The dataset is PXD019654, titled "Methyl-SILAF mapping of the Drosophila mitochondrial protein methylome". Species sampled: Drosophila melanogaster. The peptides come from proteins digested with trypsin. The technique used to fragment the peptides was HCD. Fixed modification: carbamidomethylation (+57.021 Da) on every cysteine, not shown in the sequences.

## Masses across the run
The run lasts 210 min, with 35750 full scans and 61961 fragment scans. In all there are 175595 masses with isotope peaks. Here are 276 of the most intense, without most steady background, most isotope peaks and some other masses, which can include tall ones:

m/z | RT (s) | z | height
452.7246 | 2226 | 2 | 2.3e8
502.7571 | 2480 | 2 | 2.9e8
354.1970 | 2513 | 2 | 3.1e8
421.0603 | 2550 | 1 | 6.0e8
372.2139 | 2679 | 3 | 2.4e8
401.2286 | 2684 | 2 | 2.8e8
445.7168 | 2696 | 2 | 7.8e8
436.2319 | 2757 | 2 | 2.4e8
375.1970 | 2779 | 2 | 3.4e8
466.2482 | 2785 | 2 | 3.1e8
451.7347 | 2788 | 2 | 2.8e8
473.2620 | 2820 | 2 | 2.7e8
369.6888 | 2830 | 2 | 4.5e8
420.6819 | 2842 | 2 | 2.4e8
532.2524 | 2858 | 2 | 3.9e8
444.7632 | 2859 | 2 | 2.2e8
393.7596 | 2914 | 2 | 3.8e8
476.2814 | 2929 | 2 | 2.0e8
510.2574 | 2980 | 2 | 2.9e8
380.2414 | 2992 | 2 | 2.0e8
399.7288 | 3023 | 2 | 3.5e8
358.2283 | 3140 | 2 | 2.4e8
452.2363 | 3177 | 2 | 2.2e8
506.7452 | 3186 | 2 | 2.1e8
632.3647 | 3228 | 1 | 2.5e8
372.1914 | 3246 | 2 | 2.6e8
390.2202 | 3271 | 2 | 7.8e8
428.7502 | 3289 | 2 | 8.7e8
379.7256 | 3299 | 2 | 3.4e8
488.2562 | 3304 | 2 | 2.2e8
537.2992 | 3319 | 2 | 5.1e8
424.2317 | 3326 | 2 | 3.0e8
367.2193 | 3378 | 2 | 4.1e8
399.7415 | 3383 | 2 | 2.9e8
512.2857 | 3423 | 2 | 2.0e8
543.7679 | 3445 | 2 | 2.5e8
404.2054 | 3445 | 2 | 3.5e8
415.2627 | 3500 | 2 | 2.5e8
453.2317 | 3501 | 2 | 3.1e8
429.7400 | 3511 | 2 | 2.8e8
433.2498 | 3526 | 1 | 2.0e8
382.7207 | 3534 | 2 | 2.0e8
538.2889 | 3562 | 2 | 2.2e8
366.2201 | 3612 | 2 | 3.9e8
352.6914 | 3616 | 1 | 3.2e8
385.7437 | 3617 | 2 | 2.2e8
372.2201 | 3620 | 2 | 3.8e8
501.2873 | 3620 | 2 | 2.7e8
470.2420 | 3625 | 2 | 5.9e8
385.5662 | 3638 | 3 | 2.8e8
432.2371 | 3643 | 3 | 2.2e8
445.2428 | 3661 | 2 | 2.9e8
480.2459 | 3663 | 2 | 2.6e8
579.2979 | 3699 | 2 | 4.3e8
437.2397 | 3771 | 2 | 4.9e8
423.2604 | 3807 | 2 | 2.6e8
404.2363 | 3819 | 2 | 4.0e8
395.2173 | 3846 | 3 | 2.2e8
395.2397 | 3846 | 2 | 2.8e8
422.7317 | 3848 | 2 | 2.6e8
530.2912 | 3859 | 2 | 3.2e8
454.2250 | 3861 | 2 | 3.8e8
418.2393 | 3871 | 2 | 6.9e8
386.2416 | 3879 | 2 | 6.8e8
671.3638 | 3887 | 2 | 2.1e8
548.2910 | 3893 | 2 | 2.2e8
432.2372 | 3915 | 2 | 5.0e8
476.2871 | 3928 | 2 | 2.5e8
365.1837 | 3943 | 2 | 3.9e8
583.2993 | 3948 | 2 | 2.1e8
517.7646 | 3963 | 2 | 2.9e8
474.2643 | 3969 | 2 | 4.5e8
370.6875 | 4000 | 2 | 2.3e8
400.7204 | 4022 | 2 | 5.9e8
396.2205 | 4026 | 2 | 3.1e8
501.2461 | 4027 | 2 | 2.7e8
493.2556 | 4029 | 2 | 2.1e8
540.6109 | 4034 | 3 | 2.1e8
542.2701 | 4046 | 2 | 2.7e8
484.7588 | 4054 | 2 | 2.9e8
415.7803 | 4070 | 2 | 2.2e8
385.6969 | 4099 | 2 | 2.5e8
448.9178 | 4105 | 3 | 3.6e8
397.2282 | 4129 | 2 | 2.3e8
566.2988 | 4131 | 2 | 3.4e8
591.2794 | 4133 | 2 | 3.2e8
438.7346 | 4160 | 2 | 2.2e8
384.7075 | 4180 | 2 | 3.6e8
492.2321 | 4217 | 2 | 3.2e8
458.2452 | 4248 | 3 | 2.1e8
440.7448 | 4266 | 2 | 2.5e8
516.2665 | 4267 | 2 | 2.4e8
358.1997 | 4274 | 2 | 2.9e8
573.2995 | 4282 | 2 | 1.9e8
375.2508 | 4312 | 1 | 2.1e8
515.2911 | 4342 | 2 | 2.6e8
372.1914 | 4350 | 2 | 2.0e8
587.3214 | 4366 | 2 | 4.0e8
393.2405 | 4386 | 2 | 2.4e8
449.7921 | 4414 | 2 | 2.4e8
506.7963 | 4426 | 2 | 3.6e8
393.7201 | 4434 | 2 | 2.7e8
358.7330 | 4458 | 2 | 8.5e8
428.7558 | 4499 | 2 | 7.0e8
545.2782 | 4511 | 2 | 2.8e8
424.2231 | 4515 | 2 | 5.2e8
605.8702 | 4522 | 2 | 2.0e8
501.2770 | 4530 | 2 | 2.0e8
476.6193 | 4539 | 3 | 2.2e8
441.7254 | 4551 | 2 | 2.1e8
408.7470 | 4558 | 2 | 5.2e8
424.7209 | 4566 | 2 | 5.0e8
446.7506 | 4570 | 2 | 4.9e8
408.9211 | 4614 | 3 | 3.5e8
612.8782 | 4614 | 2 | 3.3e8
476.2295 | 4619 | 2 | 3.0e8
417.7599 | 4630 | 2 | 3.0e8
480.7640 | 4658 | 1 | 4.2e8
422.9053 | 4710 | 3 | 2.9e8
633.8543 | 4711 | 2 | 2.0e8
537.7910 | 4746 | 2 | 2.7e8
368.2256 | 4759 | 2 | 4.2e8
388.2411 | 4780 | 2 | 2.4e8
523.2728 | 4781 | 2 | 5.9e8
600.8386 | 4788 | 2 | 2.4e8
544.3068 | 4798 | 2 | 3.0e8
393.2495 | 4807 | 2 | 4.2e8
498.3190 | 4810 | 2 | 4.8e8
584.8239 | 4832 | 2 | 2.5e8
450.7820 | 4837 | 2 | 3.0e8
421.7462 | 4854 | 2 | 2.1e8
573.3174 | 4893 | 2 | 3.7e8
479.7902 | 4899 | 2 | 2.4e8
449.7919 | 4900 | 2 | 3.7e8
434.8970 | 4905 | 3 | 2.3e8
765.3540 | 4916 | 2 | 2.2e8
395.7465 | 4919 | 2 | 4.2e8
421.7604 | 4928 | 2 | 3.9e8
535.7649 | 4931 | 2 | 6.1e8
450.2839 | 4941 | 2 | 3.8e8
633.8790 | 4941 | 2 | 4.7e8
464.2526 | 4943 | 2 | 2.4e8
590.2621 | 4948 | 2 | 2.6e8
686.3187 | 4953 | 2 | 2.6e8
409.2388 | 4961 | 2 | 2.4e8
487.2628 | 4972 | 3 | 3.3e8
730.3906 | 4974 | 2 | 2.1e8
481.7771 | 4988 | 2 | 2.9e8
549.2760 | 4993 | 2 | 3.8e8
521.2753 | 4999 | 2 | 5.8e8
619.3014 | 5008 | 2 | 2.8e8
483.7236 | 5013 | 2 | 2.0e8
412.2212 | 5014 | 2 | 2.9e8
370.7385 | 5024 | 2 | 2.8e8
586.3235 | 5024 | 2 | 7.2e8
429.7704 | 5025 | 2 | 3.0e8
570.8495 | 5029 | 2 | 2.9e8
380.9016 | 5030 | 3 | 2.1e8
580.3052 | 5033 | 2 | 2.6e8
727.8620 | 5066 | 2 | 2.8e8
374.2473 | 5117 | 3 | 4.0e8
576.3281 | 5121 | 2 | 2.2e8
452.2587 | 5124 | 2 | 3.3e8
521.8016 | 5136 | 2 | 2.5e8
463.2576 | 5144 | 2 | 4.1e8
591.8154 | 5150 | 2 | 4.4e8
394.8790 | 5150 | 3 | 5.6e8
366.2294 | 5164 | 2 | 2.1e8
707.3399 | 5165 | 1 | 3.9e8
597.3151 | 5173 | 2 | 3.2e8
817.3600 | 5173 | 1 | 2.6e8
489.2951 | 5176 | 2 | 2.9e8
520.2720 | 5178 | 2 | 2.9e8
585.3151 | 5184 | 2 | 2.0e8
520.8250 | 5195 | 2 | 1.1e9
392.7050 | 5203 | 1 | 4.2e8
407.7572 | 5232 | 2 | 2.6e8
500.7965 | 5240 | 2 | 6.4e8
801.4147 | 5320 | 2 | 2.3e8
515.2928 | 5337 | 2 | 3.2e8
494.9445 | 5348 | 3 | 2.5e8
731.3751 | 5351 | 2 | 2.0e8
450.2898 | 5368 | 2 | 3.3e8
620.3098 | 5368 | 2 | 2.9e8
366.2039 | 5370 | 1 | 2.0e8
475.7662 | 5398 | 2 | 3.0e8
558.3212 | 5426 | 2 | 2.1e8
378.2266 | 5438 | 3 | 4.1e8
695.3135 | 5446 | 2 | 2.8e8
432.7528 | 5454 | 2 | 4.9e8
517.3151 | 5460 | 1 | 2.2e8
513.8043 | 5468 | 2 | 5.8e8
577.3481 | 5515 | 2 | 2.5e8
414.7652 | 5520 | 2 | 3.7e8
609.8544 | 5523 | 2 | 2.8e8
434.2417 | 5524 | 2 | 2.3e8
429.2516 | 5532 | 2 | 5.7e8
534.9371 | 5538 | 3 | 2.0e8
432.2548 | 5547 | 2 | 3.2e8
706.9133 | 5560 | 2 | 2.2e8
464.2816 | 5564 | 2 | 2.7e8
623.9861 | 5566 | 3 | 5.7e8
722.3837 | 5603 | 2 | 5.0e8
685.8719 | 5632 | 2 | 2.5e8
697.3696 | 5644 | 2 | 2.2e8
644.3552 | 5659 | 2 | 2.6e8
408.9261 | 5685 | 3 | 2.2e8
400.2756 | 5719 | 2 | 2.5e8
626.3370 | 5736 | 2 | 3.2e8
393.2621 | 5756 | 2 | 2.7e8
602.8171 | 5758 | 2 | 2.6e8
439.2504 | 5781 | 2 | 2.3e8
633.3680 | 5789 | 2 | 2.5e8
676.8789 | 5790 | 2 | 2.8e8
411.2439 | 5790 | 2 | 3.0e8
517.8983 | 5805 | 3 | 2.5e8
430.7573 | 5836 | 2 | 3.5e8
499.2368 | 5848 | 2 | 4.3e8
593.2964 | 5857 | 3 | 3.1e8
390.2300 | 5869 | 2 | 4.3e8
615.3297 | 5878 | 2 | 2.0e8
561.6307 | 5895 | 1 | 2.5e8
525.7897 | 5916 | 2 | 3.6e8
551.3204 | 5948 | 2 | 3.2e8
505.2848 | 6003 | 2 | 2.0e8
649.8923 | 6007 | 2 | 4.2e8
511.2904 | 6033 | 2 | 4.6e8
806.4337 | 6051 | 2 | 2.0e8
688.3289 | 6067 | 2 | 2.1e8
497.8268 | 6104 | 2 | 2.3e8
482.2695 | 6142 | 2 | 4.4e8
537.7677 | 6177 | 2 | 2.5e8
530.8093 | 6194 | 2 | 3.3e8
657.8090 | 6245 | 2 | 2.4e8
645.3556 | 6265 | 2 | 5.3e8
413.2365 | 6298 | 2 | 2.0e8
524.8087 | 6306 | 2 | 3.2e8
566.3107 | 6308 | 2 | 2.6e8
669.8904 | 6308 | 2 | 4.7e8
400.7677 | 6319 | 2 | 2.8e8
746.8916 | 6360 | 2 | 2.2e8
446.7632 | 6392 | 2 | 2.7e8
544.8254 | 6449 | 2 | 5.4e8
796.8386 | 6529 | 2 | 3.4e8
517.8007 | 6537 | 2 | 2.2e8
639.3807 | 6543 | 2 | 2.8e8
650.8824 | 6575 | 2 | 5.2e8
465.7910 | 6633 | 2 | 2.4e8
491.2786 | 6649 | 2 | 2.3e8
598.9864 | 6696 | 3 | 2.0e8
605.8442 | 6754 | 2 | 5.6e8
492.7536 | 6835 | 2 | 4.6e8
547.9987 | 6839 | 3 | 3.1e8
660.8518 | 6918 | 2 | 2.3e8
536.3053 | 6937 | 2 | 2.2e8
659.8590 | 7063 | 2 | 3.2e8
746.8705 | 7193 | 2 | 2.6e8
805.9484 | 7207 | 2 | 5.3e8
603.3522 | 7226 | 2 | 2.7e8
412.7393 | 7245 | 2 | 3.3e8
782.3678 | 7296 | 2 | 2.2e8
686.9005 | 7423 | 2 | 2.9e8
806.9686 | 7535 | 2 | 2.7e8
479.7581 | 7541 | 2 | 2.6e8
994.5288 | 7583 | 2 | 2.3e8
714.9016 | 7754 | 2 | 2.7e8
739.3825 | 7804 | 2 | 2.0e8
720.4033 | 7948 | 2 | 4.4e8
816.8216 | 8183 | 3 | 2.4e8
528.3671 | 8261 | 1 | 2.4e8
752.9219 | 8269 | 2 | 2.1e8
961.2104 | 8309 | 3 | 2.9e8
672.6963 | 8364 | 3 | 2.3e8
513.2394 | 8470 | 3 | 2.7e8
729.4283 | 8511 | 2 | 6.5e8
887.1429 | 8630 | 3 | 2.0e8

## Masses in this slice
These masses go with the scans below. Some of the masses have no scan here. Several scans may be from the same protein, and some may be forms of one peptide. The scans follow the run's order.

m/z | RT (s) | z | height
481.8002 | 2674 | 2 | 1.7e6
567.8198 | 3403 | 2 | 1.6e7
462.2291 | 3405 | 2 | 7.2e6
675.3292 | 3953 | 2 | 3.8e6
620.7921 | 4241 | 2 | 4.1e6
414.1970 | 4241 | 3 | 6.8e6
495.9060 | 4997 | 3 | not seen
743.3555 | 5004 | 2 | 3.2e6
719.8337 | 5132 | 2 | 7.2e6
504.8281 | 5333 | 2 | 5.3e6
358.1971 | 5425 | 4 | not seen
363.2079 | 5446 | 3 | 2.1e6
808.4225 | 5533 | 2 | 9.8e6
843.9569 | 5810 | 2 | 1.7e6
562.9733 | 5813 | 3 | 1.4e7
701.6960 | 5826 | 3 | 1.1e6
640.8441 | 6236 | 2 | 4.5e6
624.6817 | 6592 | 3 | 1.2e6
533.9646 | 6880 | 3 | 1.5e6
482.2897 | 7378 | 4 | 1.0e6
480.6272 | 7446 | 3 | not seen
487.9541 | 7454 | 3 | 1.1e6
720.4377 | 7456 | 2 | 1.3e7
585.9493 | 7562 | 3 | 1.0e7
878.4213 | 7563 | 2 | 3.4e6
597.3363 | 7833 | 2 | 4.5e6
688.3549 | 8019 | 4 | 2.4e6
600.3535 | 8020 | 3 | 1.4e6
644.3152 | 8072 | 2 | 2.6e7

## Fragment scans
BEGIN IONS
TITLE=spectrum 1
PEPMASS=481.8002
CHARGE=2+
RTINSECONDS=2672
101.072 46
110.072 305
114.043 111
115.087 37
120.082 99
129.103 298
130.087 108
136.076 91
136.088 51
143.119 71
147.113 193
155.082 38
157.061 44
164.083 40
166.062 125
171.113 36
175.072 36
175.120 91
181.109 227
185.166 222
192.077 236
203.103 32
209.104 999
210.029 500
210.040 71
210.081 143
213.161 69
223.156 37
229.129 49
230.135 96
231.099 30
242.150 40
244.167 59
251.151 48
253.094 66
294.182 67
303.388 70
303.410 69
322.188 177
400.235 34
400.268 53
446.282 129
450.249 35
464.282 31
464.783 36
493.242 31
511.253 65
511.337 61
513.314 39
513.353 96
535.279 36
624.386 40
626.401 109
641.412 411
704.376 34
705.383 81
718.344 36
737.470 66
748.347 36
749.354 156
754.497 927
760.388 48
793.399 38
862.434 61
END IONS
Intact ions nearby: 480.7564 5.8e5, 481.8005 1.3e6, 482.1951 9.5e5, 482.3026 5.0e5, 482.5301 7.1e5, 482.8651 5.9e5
Assignments: b2 (209.104); y6 (754.497); y5 (641.412); imm(H) (110.072); y1-H2O (129.103); a2 (181.109); y1 (147.113); b3 (322.188); y7(2+) (446.282); y1-NH3 (130.087); y4 (513.353); y6-NH3 (737.470); internal LQIR (511.337); y2 (244.167); y3 (400.268); internal HL (251.151); imm(Q) (101.072); internal LQ (242.150); y5-NH3 (624.386); internal HL-CO (223.156); b4 (450.249); b7-NH3(2+) (400.235)
Call: AHLQIRPK (0.99)
Protein: GH05406p (mRpS30, Q9VXP3)

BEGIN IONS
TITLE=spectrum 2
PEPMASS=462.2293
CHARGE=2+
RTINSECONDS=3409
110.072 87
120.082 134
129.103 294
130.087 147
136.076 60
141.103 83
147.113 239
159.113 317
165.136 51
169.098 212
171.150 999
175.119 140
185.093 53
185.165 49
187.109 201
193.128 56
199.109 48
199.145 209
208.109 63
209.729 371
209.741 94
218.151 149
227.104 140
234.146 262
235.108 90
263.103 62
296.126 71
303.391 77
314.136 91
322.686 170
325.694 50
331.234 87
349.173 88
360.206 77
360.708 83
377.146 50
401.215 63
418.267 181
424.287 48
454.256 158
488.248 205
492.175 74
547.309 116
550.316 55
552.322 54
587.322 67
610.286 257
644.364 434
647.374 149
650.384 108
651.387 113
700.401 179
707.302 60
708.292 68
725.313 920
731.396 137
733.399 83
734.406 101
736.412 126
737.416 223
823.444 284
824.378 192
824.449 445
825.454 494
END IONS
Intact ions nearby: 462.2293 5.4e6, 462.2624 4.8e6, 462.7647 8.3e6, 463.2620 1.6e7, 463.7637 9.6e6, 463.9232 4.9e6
Assignments: a2 (171.150); y6 (725.313); y1-H2O (129.103); y2 (234.146); y5 (610.286); y1 (147.113); b2 (199.145); y7 (824.378); y1-NH3 (130.087); imm(F) (120.082); y3 (349.173); internal DFND (492.175); y6-NH3 (708.292); y6-H2O (707.302); internal DFN (377.146)
Call: VVDFNDSK (0.99)
Protein: GH05406p (mRpS30, Q9VXP3)

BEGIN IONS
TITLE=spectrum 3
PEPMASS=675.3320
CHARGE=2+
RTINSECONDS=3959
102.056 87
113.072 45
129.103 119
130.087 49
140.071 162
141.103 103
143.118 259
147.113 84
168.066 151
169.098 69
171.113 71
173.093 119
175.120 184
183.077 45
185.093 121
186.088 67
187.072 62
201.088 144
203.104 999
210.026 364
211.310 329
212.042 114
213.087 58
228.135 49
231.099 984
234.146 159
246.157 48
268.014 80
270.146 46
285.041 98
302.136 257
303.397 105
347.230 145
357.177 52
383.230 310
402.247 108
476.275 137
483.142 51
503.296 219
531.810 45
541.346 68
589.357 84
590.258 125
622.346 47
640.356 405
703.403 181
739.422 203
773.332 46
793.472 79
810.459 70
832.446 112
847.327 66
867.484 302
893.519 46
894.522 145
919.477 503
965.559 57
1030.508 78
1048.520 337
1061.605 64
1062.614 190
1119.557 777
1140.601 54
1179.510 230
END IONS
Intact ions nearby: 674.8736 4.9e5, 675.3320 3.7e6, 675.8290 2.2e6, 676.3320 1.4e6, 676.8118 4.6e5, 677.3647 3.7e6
Assignments: a2 (203.104); b2 (231.099); y10 (1119.557); y8 (919.477); y9 (1048.520); b3 (302.136); y6 (703.403); y2 (234.146); y3 (347.230); internal EA (201.088); y4 (476.275); y1-H2O (129.103); internal EA-CO (173.093); y7 (832.446); imm(E) (102.056); y1 (147.113); y5 (589.357); y9-H2O (1030.508); b2-H2O (213.087); internal ENL (357.177); internal NL (228.135); y1-NH3 (130.087); internal EA-H2O (183.077)
Call: TEAESENLELSK (0.90)
Protein: GH05406p (mRpS30, Q9VXP3)

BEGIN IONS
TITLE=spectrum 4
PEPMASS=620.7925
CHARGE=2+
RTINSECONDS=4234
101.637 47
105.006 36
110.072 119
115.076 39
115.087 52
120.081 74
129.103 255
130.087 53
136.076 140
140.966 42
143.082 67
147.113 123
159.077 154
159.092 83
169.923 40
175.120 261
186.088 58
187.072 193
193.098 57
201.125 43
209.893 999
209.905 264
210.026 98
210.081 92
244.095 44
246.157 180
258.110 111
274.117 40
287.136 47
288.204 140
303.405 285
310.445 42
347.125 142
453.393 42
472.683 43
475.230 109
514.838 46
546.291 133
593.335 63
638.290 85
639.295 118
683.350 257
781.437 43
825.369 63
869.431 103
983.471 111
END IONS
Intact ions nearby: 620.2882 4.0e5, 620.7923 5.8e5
Assignments: y1 (175.120); y5 (683.350); b2 (187.072); a2 (159.077); y2 (288.204); y4 (546.291); imm(H) (110.072); y7 (983.471); b3 (258.110); y6 (869.431); imm(W) (159.092)
Call: DAANWHEEIR (0.99)
Protein: GH05406p (mRpS30, Q9VXP3)

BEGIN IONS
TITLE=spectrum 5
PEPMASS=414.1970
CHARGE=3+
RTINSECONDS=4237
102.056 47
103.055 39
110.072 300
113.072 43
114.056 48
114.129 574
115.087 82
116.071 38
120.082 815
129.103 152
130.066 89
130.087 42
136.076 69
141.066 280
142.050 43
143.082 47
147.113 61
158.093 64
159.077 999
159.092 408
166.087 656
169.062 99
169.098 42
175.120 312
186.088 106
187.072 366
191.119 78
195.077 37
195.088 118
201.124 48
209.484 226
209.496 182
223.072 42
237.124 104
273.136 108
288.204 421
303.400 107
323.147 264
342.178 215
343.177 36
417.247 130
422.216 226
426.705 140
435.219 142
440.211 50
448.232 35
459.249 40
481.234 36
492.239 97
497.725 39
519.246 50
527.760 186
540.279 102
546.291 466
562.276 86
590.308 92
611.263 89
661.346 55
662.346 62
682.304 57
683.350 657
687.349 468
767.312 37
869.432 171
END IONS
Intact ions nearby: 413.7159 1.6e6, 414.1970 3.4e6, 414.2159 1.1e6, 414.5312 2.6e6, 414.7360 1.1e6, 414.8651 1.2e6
The same neutral mass as scan 4, at another charge and at about the same time. Recurring here: that scan's b2, y1, y2, y4, y5 and y6.
Assignments: a2 (159.077); y5 (683.350); y4 (546.291); y2 (288.204); imm(W) (159.092); b2 (187.072); y1 (175.120); imm(H) (110.072); y5(2+) (342.178); y8(2+) (527.760); y6 (869.432); y6(2+) (435.219); y6-NH3(2+) (426.705); y3 (417.247); internal AN (186.088); b2-H2O (169.062); y7(2+) (492.239); internal AA-CO (115.087); y1-NH3 (158.093); y8-NH3(2+) (519.246); internal AA (143.082); imm(E) (102.056)
Call: DAANWHEEIR (0.99)
Protein: GH05406p (mRpS30, Q9VXP3)

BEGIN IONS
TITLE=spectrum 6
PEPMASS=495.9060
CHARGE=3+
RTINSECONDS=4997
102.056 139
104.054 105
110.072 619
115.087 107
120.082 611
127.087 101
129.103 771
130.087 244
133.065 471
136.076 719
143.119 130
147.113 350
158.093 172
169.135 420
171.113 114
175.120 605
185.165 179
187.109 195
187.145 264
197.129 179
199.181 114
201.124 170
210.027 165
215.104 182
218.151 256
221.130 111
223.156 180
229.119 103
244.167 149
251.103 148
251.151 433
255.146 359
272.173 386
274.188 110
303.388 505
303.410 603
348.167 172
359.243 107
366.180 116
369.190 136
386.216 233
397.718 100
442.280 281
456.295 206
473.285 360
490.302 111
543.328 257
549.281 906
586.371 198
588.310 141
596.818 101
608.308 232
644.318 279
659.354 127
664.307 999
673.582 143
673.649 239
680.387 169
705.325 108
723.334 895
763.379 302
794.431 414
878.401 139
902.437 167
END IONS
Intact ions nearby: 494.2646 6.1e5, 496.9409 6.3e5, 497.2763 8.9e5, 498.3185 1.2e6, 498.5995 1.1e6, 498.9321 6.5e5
Assignments: y5 (664.307); y4 (549.281); b6 (723.334); imm(Y) (136.076); imm(H) (110.072); y1 (175.120); b2 (251.151); y2 (272.173); y2-NH3 (255.146); y6 (763.379); y3 (386.216); b5 (608.308); internal DV-CO (187.109); internal DV (215.104); a2 (223.156); y1-NH3 (158.093); b3-H2O (348.167); internal LD-CO (201.124); imm(E) (102.056); y7 (878.401); y3-NH3 (369.190); b3 (366.180); b6-H2O (705.325); internal LD (229.119)
Call: HLDELDVDYNPR (0.99)
Protein: GH05406p (mRpS30, Q9VXP3)

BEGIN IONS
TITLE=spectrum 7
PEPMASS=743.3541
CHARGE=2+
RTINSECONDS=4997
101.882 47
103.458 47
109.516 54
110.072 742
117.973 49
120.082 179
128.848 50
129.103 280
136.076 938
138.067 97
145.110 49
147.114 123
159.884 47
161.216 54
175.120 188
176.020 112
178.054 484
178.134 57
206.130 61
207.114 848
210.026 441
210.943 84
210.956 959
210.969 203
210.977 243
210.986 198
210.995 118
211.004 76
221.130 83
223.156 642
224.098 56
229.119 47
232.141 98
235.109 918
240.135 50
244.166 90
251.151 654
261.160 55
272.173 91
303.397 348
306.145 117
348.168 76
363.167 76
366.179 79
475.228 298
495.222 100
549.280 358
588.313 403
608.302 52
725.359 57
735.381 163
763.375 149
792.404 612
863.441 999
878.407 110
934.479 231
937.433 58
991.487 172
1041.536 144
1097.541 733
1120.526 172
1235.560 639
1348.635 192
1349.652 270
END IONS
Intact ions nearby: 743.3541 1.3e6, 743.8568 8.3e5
Same neutral mass as scan 6, at another charge and at about the same time. The peaks in common include that scan's b2, b3, b5, y1, y2, y4, y6 and y7.
Assignments: imm(Y) (136.076); imm(H) (110.072); b2 (251.151); a2 (223.156); y10 (1235.560); y4 (549.280); y11 (1348.635); y1 (175.120); y9 (1120.526); y8 (991.487); y6 (763.375); y7 (878.407); b4 (495.222); y2 (272.173); b3 (366.179); b3-H2O (348.168); b8 (937.433); b5 (608.302)
Call: HLDELDVDYNPR (0.99)
Protein: GH05406p (mRpS30, Q9VXP3)

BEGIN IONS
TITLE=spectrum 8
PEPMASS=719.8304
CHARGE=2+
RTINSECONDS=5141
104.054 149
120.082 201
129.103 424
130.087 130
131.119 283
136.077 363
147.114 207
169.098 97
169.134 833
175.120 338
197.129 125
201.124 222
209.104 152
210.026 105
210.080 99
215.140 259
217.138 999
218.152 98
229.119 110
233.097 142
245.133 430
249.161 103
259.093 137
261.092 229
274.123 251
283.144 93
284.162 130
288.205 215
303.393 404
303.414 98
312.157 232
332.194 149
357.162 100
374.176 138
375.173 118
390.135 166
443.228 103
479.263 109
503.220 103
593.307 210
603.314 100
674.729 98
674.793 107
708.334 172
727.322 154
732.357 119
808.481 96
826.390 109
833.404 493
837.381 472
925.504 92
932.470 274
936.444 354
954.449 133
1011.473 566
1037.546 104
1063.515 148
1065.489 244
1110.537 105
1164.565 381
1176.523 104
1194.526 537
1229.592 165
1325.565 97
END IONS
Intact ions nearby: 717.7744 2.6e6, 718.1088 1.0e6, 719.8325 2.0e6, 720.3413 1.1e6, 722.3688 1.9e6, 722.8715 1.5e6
Assignments: a2 (217.138); y10 (1194.526); y7 (837.381); b2 (245.133); y1-H2O (129.103); y8 (936.444); y9 (1065.489); y2-NH3 (201.124); y5 (593.307); y1 (147.114); imm(F) (120.082); y6 (708.334); internal MEE (390.135); imm(M) (104.054); y3 (332.194); b3 (374.176); y1-NH3 (130.087); y4 (479.263); y10-H2O (1176.523); b4 (503.220); y2 (218.152); y11 (1325.565)
Call: IMEEVEDNFNAK (0.99)
Protein: Large ribosomal subunit protein mL55 (mRpL55, Q9VE04)

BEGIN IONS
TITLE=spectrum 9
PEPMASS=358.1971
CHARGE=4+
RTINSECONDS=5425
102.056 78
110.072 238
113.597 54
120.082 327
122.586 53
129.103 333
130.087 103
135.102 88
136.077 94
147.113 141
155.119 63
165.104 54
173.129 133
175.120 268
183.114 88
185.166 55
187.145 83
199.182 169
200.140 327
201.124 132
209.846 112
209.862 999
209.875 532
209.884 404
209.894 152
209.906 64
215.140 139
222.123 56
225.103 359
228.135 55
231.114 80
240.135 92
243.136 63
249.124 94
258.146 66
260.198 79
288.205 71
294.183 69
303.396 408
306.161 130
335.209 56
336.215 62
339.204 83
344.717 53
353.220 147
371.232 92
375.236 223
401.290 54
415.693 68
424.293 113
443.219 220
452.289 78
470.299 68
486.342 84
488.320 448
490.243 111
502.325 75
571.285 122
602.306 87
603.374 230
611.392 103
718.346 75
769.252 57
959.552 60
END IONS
Assignments: imm(F) (120.082); y1 (175.120); imm(H) (110.072); y3 (443.219); b3-H2O (353.220); y2 (306.161); y4 (571.285); b3 (371.232); b2-H2O (240.135); b4-H2O (452.289); a1 (102.056); y5 (718.346); b4 (470.299); b2 (258.146)
Call: EKLVIEFQHMR (0.99)
Protein: V-type proton ATPase subunit d 1 (VhaAC39-1, Q9W4P5)

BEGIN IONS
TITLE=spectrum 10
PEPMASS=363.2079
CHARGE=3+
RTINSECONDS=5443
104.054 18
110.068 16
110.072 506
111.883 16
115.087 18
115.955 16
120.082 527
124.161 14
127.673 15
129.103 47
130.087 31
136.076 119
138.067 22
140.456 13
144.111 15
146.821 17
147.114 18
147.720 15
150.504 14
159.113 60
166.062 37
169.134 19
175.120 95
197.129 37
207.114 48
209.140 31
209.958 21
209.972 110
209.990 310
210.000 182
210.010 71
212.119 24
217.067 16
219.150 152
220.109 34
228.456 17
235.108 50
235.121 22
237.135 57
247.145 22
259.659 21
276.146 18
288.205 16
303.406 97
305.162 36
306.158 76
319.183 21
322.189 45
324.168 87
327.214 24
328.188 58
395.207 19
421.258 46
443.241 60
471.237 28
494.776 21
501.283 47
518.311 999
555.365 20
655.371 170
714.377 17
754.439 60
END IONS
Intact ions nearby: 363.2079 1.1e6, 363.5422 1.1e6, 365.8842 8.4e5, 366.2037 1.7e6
Assignments: y4 (518.311); imm(F) (120.082); imm(H) (110.072); y5 (655.371); a2 (219.150); y1 (175.120); internal SVH (324.168); internal SVH-H2O (306.158); y6 (754.439); y5(2+) (328.188); internal VH (237.135); internal FS (235.108); internal FS-CO (207.114); y4-NH3 (501.283); y3 (421.258); y2 (322.189); internal PV (197.129); y2-NH3 (305.162); internal VH-CO (209.140); internal FSVH (471.237); b2 (247.145); internal HP (235.121); y8(2+) (494.776); y4(2+) (259.659); internal PV-CO (169.134)
Call: VFSVHPVFR (0.99)
Protein: GH06117p (pst, Q8IQ80)

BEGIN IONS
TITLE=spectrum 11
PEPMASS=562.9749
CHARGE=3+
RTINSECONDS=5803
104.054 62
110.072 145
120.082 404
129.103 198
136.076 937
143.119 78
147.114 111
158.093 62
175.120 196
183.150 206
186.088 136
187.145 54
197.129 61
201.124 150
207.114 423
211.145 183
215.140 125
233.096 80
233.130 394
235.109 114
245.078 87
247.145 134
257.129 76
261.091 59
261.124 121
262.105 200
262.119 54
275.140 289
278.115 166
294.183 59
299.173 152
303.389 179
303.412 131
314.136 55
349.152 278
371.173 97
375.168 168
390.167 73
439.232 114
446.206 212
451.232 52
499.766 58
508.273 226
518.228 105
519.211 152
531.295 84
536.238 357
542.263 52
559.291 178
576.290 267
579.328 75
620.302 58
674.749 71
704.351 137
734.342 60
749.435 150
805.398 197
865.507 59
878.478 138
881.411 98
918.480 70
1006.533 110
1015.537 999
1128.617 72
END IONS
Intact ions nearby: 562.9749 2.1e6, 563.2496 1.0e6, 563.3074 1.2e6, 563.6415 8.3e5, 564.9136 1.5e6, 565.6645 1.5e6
Assignments: y8 (1015.537); imm(Y) (136.076); internal YNA (349.152); y4 (576.290); y8(2+) (508.273); internal PYNA (446.206); a2 (183.150); y6 (805.398); y1 (175.120); b2 (211.145); b5 (559.291); internal PYN (375.168); internal NAL (299.173); imm(H) (110.072); y5 (704.351); y3 (439.232); a5 (531.295); y9 (1128.617); y7 (918.480); y1-NH3 (158.093); b5-NH3 (542.263); y7-NH3(2+) (451.232)
Call: IPYNALPLTQHYTR (0.99)
Protein: GH05406p (mRpS30, Q9VXP3)

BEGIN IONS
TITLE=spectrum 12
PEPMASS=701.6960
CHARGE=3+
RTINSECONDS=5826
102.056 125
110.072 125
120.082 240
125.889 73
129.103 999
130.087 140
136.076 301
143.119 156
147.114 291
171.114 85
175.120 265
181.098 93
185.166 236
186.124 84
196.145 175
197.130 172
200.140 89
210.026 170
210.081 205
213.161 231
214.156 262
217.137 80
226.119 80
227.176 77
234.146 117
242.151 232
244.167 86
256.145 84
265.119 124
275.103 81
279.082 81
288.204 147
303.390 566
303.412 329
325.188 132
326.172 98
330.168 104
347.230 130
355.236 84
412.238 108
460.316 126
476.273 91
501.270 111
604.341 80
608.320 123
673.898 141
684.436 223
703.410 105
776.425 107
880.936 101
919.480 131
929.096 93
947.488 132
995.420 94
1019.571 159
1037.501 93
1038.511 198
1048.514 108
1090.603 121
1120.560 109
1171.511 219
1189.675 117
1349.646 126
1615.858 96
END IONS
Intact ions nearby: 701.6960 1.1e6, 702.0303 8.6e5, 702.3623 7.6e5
Against scan 3, the neutral mass is about 753.42 Da heavier. The peaks in common include scan 3's y1, y2, y3, y4, y6, y8 and y9.
Assignments: y1-H2O (129.103); y1 (147.114); a2 (214.156); b2 (242.151); y1-NH3 (130.087); b3-H2O (325.188); y8 (919.480); y3 (347.230); y12 (1349.646); imm(E) (102.056); b5-H2O (608.320); y2 (234.146); internal PWK (412.238); y9 (1048.514); y6 (703.410); internal ELS (330.168); y15(2+) (880.936); b3-NH3 (326.172); y4 (476.273)
Call: QLTPWKTEAESENLELSK (0.99)
Protein: GH05406p (mRpS30, Q9VXP3)

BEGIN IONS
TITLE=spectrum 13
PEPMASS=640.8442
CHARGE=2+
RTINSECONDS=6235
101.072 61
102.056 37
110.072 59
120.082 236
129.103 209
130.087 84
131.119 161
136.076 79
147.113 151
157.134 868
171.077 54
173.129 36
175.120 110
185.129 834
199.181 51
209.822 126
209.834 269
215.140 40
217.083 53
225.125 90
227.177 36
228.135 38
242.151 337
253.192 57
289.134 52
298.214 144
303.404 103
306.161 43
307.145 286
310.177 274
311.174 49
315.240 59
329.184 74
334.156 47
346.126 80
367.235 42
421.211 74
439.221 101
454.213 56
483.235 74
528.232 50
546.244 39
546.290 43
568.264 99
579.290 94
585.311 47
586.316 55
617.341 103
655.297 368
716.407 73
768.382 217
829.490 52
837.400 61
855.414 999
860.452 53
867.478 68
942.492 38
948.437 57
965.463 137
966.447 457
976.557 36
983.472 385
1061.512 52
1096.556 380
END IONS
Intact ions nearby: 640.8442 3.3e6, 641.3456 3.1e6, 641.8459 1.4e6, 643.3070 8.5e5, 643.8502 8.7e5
Assignments: y7 (855.414); a2 (157.134); b2 (185.129); y8-NH3 (966.447); y8 (983.472); y9 (1096.556); y5 (655.297); internal LQ (242.151); y2 (310.177); y6 (768.382); y1-H2O (129.103); y1 (147.113); b3 (298.214); y8-H2O (965.463); y3 (439.221); y4 (568.264); y1-NH3 (130.087); internal SEE (346.126); imm(Y) (136.076); y3-H2O (421.211); internal LQS (329.184); y8-H2O(2+) (483.235); imm(Q) (101.072); y7-H2O (837.400); internal SE (217.083); internal LL-CO (199.181); internal LQS-H2O (311.174); imm(E) (102.056); internal LL (227.177)
Call: ALLQSLSEEYK (0.99)
Protein: GH05406p (mRpS30, Q9VXP3)

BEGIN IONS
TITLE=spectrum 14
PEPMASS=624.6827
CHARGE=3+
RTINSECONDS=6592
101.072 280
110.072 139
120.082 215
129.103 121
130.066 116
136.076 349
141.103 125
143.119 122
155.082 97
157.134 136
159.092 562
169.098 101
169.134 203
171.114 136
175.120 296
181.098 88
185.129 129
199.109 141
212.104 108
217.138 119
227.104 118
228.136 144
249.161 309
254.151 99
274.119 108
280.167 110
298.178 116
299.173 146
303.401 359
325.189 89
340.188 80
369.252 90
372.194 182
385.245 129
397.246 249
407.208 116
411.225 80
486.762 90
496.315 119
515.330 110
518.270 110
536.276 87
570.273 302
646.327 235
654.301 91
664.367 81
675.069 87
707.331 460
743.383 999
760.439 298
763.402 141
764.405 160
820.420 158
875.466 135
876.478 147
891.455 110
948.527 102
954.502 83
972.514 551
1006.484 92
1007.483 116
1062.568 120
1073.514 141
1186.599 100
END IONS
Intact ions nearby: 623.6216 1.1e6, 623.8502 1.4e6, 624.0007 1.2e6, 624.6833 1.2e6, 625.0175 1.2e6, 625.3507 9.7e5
Assignments: y9 (972.514); imm(Y) (136.076); a2 (249.161); y7 (760.439); y1 (175.120); imm(Q) (101.072); y8 (875.466); y4 (515.330); y9(2+) (486.762); y9-H2O (954.502)
Call: LYPTVVVQPDGSTINIR (0.90)
Protein: Large ribosomal subunit protein mL55 (mRpL55, Q9VE04)

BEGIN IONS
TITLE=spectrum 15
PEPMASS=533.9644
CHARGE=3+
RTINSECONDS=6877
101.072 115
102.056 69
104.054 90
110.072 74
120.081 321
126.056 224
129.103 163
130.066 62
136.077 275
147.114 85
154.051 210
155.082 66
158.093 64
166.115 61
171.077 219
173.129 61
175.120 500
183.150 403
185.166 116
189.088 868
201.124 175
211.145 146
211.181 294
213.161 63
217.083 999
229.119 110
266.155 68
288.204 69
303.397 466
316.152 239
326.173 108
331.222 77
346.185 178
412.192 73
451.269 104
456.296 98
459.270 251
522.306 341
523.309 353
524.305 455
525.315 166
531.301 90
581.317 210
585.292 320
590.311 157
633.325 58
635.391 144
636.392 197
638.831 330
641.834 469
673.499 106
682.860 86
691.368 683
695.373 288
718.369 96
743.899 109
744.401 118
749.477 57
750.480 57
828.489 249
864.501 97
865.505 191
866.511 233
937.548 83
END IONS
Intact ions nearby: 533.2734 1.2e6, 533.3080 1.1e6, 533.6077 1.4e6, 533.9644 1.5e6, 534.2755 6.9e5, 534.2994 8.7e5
Assignments: y1 (175.120); a2 (183.150); y11(2+) (638.831); y12(2+) (695.373); y10(2+) (581.317); b2 (211.145); y13(2+) iso1 (744.401); y13(2+) (743.899); y4 (531.301); y2 (331.222); imm(E) (102.056); y4(2+) (266.155); y1-NH3 (158.093); y2(2+) (166.115)
Call: LPLDLSTLTDAERR (0.99)
Protein: Large ribosomal subunit protein mL55 (mRpL55, Q9VE04)

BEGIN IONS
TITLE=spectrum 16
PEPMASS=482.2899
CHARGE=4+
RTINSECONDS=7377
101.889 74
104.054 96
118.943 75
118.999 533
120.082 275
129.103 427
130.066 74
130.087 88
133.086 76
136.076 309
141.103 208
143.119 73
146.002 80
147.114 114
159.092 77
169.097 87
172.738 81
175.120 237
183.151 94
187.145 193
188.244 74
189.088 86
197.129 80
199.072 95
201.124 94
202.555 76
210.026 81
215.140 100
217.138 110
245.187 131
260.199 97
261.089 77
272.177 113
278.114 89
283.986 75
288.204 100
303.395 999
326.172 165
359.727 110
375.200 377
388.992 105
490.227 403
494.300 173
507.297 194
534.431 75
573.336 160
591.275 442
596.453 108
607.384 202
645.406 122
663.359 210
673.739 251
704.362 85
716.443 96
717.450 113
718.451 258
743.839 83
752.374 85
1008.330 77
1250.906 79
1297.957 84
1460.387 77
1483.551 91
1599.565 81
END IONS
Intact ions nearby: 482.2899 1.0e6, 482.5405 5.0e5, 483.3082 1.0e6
Assignments: y5 (591.275); y4 (490.227); y3 (375.200); y1 (175.120); b5 (596.453); y6 (704.362)
Call: KIIKLPLDLSTLTDAER (0.90)
Protein: Large ribosomal subunit protein mL55 (mRpL55, Q9VE04)

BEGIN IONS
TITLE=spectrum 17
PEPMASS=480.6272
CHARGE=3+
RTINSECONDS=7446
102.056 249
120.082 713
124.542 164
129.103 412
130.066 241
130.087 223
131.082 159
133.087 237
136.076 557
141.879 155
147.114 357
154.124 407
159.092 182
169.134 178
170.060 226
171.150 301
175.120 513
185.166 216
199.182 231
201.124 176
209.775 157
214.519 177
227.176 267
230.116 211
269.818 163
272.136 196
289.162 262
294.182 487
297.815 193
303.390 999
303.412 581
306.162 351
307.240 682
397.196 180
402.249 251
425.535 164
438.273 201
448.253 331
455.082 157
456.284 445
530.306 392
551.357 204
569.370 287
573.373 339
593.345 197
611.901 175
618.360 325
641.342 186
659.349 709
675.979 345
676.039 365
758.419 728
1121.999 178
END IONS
Assignments: y6 (758.419); y5 (659.349); y1 (175.120); b4 (456.284); y4 (530.306); b5 (569.370); b2 (227.176); y2 (289.162); y3 (402.249); imm(E) (102.056); a2 (199.182); b5-H2O (551.357); b4-H2O (438.273); y2-NH3 (272.136); y5-H2O (641.342)
Call: ILTQIIVEQLNR (0.99)
Protein: GH05406p (mRpS30, Q9VXP3)

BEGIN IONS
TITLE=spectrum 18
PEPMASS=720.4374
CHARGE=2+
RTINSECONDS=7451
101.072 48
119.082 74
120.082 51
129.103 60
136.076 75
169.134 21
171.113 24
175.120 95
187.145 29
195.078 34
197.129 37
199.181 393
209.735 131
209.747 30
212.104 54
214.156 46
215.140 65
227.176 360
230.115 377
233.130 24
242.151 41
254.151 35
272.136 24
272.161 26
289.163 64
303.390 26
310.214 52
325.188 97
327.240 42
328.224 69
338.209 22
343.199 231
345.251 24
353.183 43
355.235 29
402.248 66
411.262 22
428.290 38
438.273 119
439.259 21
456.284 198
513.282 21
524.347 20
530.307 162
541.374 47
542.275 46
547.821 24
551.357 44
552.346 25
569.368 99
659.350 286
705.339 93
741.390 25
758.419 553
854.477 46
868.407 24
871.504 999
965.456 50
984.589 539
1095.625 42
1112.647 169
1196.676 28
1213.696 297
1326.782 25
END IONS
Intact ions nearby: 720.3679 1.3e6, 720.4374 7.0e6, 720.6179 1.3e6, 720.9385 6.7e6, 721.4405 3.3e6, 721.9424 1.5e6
The same neutral mass as scan 17, in a different charge state and at about the same time. The peaks in common include scan 17's b4, b5, y1, y2, y3, y4, y5 and y6.
Assignments: y7 (871.504); y6 (758.419); y8 (984.589); a2 (199.181); internal TQ (230.115); b2 (227.176); y10 (1213.696); y5 (659.350); internal LTQ (343.199); b4 (456.284); y9 (1112.647); y4 (530.307); b4-H2O (438.273); b5 (569.368); internal LTQ-H2O (325.188); y1 (175.120); b3 (328.224); y3 (402.248); internal LT (215.140); y2 (289.163); internal TQ-H2O (212.104); b3-H2O (310.214); imm(Q) (101.072); a5 (541.374); y7-NH3 (854.477); internal QI-CO (214.156); b5-H2O (551.357); y9-NH3 (1095.625); internal QI (242.151); a4 (428.290); internal LT-H2O (197.129); internal QII (355.235); internal LT-CO (187.145); y10-NH3 (1196.676); y11 (1326.782); b5-NH3 (552.346); y6-NH3 (741.390); y9-H2O(2+) (547.821); y2-NH3 (272.136); b4-NH3 (439.259); y4-NH3 (513.282)
Call: ILTQIIVEQLNR (0.99)
Protein: GH05406p (mRpS30, Q9VXP3)

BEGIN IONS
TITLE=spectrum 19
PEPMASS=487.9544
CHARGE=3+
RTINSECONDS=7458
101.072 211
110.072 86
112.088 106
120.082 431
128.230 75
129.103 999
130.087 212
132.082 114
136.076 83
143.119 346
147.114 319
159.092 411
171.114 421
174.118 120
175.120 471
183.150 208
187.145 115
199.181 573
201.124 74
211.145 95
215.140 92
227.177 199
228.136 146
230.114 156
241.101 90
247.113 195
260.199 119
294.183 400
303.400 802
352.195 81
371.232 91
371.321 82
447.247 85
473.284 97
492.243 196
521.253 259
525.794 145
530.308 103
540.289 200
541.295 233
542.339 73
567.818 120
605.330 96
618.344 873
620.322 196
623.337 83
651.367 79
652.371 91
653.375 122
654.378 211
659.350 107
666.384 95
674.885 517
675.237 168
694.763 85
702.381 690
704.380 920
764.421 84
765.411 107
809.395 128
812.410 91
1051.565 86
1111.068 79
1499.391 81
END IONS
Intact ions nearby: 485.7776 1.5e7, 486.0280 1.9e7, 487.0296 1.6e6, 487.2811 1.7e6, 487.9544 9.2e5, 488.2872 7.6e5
Against scan 18, this peptide measures about 21.98 Da heavier. Recurring here: scan 18's b2, y1 and y4.
Assignments: y10(2+) (618.344); a2 (199.181); y11(2+) (674.885); y1 (175.120); imm(Q) (101.072); b2 (227.177); internal IVE(+21.98)Q (492.243); y9(2+) (567.818); imm(R-NH3) (112.088); y4 (530.308); y7(2+) (447.247)
Call: ILTQIIVEQLNR with a sodium ion in place of a proton (+21.982 Da) (unlocalised) (0.70) or ILGQIPYRM(+15.99)ARK (0.10)
Protein: GH05406p (mRpS30, Q9VXP3), if the peptide is right

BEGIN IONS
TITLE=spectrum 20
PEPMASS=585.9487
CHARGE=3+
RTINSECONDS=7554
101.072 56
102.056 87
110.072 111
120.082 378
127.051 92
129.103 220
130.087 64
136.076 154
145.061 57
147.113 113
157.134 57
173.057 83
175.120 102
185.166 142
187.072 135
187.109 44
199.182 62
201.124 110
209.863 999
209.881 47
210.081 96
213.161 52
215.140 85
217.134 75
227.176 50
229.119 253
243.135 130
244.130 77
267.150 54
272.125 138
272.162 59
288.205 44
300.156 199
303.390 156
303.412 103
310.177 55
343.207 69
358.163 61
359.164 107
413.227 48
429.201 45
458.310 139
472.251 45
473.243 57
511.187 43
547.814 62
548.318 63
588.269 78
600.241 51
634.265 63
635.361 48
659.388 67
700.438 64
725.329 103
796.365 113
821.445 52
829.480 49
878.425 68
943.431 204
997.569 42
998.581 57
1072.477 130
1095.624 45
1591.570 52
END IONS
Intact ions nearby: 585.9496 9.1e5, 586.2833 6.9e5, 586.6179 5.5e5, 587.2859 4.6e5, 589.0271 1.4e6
Assignments: imm(F) (120.082); y1-H2O (129.103); y7 (943.431); internal IDA (300.156); imm(Y) (136.076); b3 (272.125); y8 (1072.477); y6 (796.365); y1 (147.113); imm(H) (110.072); y5 (725.329); imm(E) (102.056); b2 (173.057); y4 (588.269); a3 (244.130); y1-NH3 (130.087); y3 (473.243); a2 (145.061); y2 (310.177); internal DALE (429.201)
Call: GDVIDALEFAHDYYK (0.99)
Protein: GH05406p (mRpS30, Q9VXP3)

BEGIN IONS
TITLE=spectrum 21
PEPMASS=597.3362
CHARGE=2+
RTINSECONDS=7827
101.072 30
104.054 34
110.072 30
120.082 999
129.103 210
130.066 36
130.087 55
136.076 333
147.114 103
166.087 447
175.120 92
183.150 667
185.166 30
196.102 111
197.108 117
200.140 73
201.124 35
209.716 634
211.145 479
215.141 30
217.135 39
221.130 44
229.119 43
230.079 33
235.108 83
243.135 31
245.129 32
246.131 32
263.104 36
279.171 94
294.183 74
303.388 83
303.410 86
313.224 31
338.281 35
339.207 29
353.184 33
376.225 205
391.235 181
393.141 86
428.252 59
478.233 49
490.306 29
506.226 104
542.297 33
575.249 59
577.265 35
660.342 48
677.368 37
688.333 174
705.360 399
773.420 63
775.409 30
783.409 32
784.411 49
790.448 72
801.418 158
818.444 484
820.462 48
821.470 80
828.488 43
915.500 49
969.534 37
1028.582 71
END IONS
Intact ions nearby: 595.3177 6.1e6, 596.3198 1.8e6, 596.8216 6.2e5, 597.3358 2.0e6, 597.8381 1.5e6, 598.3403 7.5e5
Assignments: imm(F) (120.082); internal IP-CO (183.150); b7 (818.444); internal IP (211.145); y1 (166.087); b6 (705.360); imm(Y) (136.076); y3 (376.225); b6-NH3 (688.333); b7-NH3 (801.418); internal IDNY (506.226); y2 (279.171); internal DNY (393.141); b2 (200.140); a7 (790.448); b9 (1028.582); b4 (428.252); b8 (915.500); internal ID (229.119); a6 (677.368); internal ID-CO (201.124); b5 (542.297); internal DN (230.079); b6(2+) (353.184); b3 (313.224)
Call: AKIDNYIPIF (0.99)
Protein: V-type proton ATPase subunit d 1 (VhaAC39-1, Q9W4P5)

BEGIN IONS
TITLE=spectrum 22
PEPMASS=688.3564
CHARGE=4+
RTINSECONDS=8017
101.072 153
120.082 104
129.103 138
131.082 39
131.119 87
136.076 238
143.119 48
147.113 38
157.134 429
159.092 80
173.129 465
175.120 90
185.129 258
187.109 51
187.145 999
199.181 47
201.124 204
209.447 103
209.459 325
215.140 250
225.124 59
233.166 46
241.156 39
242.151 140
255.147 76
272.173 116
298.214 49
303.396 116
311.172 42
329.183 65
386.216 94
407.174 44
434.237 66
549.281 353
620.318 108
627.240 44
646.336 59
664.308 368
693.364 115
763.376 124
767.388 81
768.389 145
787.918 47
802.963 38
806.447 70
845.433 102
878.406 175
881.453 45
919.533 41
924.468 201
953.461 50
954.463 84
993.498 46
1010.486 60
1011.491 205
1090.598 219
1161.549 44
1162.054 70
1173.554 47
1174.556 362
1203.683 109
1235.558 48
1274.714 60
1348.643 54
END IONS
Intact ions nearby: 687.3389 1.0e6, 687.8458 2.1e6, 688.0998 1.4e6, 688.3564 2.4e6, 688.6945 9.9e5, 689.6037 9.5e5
Assignments: a2 (157.134); y5 (664.308); y4 (549.281); b2 (185.129); imm(Y) (136.076); y7 (878.406); imm(Q) (101.072); y6 (763.376); y2 (272.173); y3 (386.216); y1 (175.120); y2-NH3 (255.147); y19(2+) iso1 (1162.054); internal LQS (329.183); y11 (1348.643); y15(2+) (953.461); b3 (298.214); y10 (1235.558); y19(2+) (1161.549); internal LQS-H2O (311.172)
Call: ALLQSLSEEYKHLDELDVDYNPR selected as M+3 (0.85)
Protein: GH05406p (mRpS30, Q9VXP3)

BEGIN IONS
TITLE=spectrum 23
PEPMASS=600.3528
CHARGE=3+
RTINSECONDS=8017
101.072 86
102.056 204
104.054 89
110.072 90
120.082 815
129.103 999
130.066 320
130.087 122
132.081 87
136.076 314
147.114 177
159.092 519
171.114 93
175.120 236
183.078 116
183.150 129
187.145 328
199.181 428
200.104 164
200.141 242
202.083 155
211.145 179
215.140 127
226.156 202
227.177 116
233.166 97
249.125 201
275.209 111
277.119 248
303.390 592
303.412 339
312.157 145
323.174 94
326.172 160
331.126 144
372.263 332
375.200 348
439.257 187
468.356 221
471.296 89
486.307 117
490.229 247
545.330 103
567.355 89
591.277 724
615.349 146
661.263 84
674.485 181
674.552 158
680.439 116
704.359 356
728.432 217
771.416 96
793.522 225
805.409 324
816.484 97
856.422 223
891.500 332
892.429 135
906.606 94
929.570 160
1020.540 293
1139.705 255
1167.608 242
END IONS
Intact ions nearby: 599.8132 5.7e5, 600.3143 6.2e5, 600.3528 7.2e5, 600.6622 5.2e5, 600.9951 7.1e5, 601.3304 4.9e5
Assignments: y5 (591.277); a2 (199.181); y6 (704.359); y3 (375.200); y7 (805.409); y4 (490.229); y1 (175.120); b7 (793.522); b4 (468.356); imm(E) (102.056); internal LPLD (439.257); internal PLD (326.172); b2 (227.177); b8 (906.606)
Call: IIKLPLDLSTLTDAER selected as M+1 (0.99)
Protein: Large ribosomal subunit protein mL55 (mRpL55, Q9VE04)

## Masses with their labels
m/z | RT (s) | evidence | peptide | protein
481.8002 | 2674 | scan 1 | AHLQIRPK | mRpS30
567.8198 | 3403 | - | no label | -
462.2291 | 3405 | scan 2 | VVDFNDSK | mRpS30
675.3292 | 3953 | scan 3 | TEAESENLELSK | mRpS30
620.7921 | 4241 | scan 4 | DAANWHEEIR | mRpS30
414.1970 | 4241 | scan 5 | DAANWHEEIR | mRpS30
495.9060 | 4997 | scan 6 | HLDELDVDYNPR | mRpS30
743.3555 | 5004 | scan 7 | HLDELDVDYNPR | mRpS30
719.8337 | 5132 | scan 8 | IMEEVEDNFNAK | mRpL55
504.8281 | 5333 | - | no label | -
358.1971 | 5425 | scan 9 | EKLVIEFQHMR | VhaAC39-1
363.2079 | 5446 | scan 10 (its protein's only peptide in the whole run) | VFSVHPVFR | pst (rests on one peptide)
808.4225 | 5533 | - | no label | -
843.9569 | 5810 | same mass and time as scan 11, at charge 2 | IPYNALPLTQHYTR | mRpS30
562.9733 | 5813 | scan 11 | IPYNALPLTQHYTR | mRpS30
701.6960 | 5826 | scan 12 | QLTPWKTEAESENLELSK | mRpS30
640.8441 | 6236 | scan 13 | ALLQSLSEEYK | mRpS30
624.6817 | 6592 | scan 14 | LYPTVVVQPDGSTINIR | mRpL55
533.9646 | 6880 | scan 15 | LPLDLSTLTDAERR | mRpL55
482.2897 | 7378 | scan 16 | KIIKLPLDLSTLTDAER | mRpL55
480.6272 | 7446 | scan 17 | ILTQIIVEQLNR | mRpS30
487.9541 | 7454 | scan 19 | ILTQIIVEQLNR with a sodium ion in place of a proton (+21.982 Da) (unlocalised) (uncertain) | mRpS30, if the peptide is right
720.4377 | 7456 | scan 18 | ILTQIIVEQLNR | mRpS30
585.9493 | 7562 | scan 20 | GDVIDALEFAHDYYK | mRpS30
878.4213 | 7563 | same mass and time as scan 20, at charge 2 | GDVIDALEFAHDYYK | mRpS30
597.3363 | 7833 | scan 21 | AKIDNYIPIF | VhaAC39-1
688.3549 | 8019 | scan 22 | ALLQSLSEEYKHLDELDVDYNPR selected as M+3 | mRpS30
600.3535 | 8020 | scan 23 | IIKLPLDLSTLTDAER selected as M+1 | mRpL55
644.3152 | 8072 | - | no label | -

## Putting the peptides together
- Scans 1, 2, 3, 4, 5, 6, 7, 11, 12, 13, 17, 18, 20 and 22: 11 peptides of GH05406p (mRpS30, Q9VXP3). These scans cover residues 50-59, 81-102, 139-153, 172-206, 259-276 and 321-328 of its 557 residues. Scan 19 may belong here too.
- Scans 8, 14, 15, 16 and 23: 5 peptides of Large ribosomal subunit protein mL55 (mRpL55, Q9VE04). These scans cover residues 34-50, 56-73 and 87-98 of its 107 residues.
- Scans 9 and 21: 2 peptides of V-type proton ATPase subunit d 1 (VhaAC39-1, Q9W4P5). These scans cover residues 75-85 and 341-350 of its 350 residues.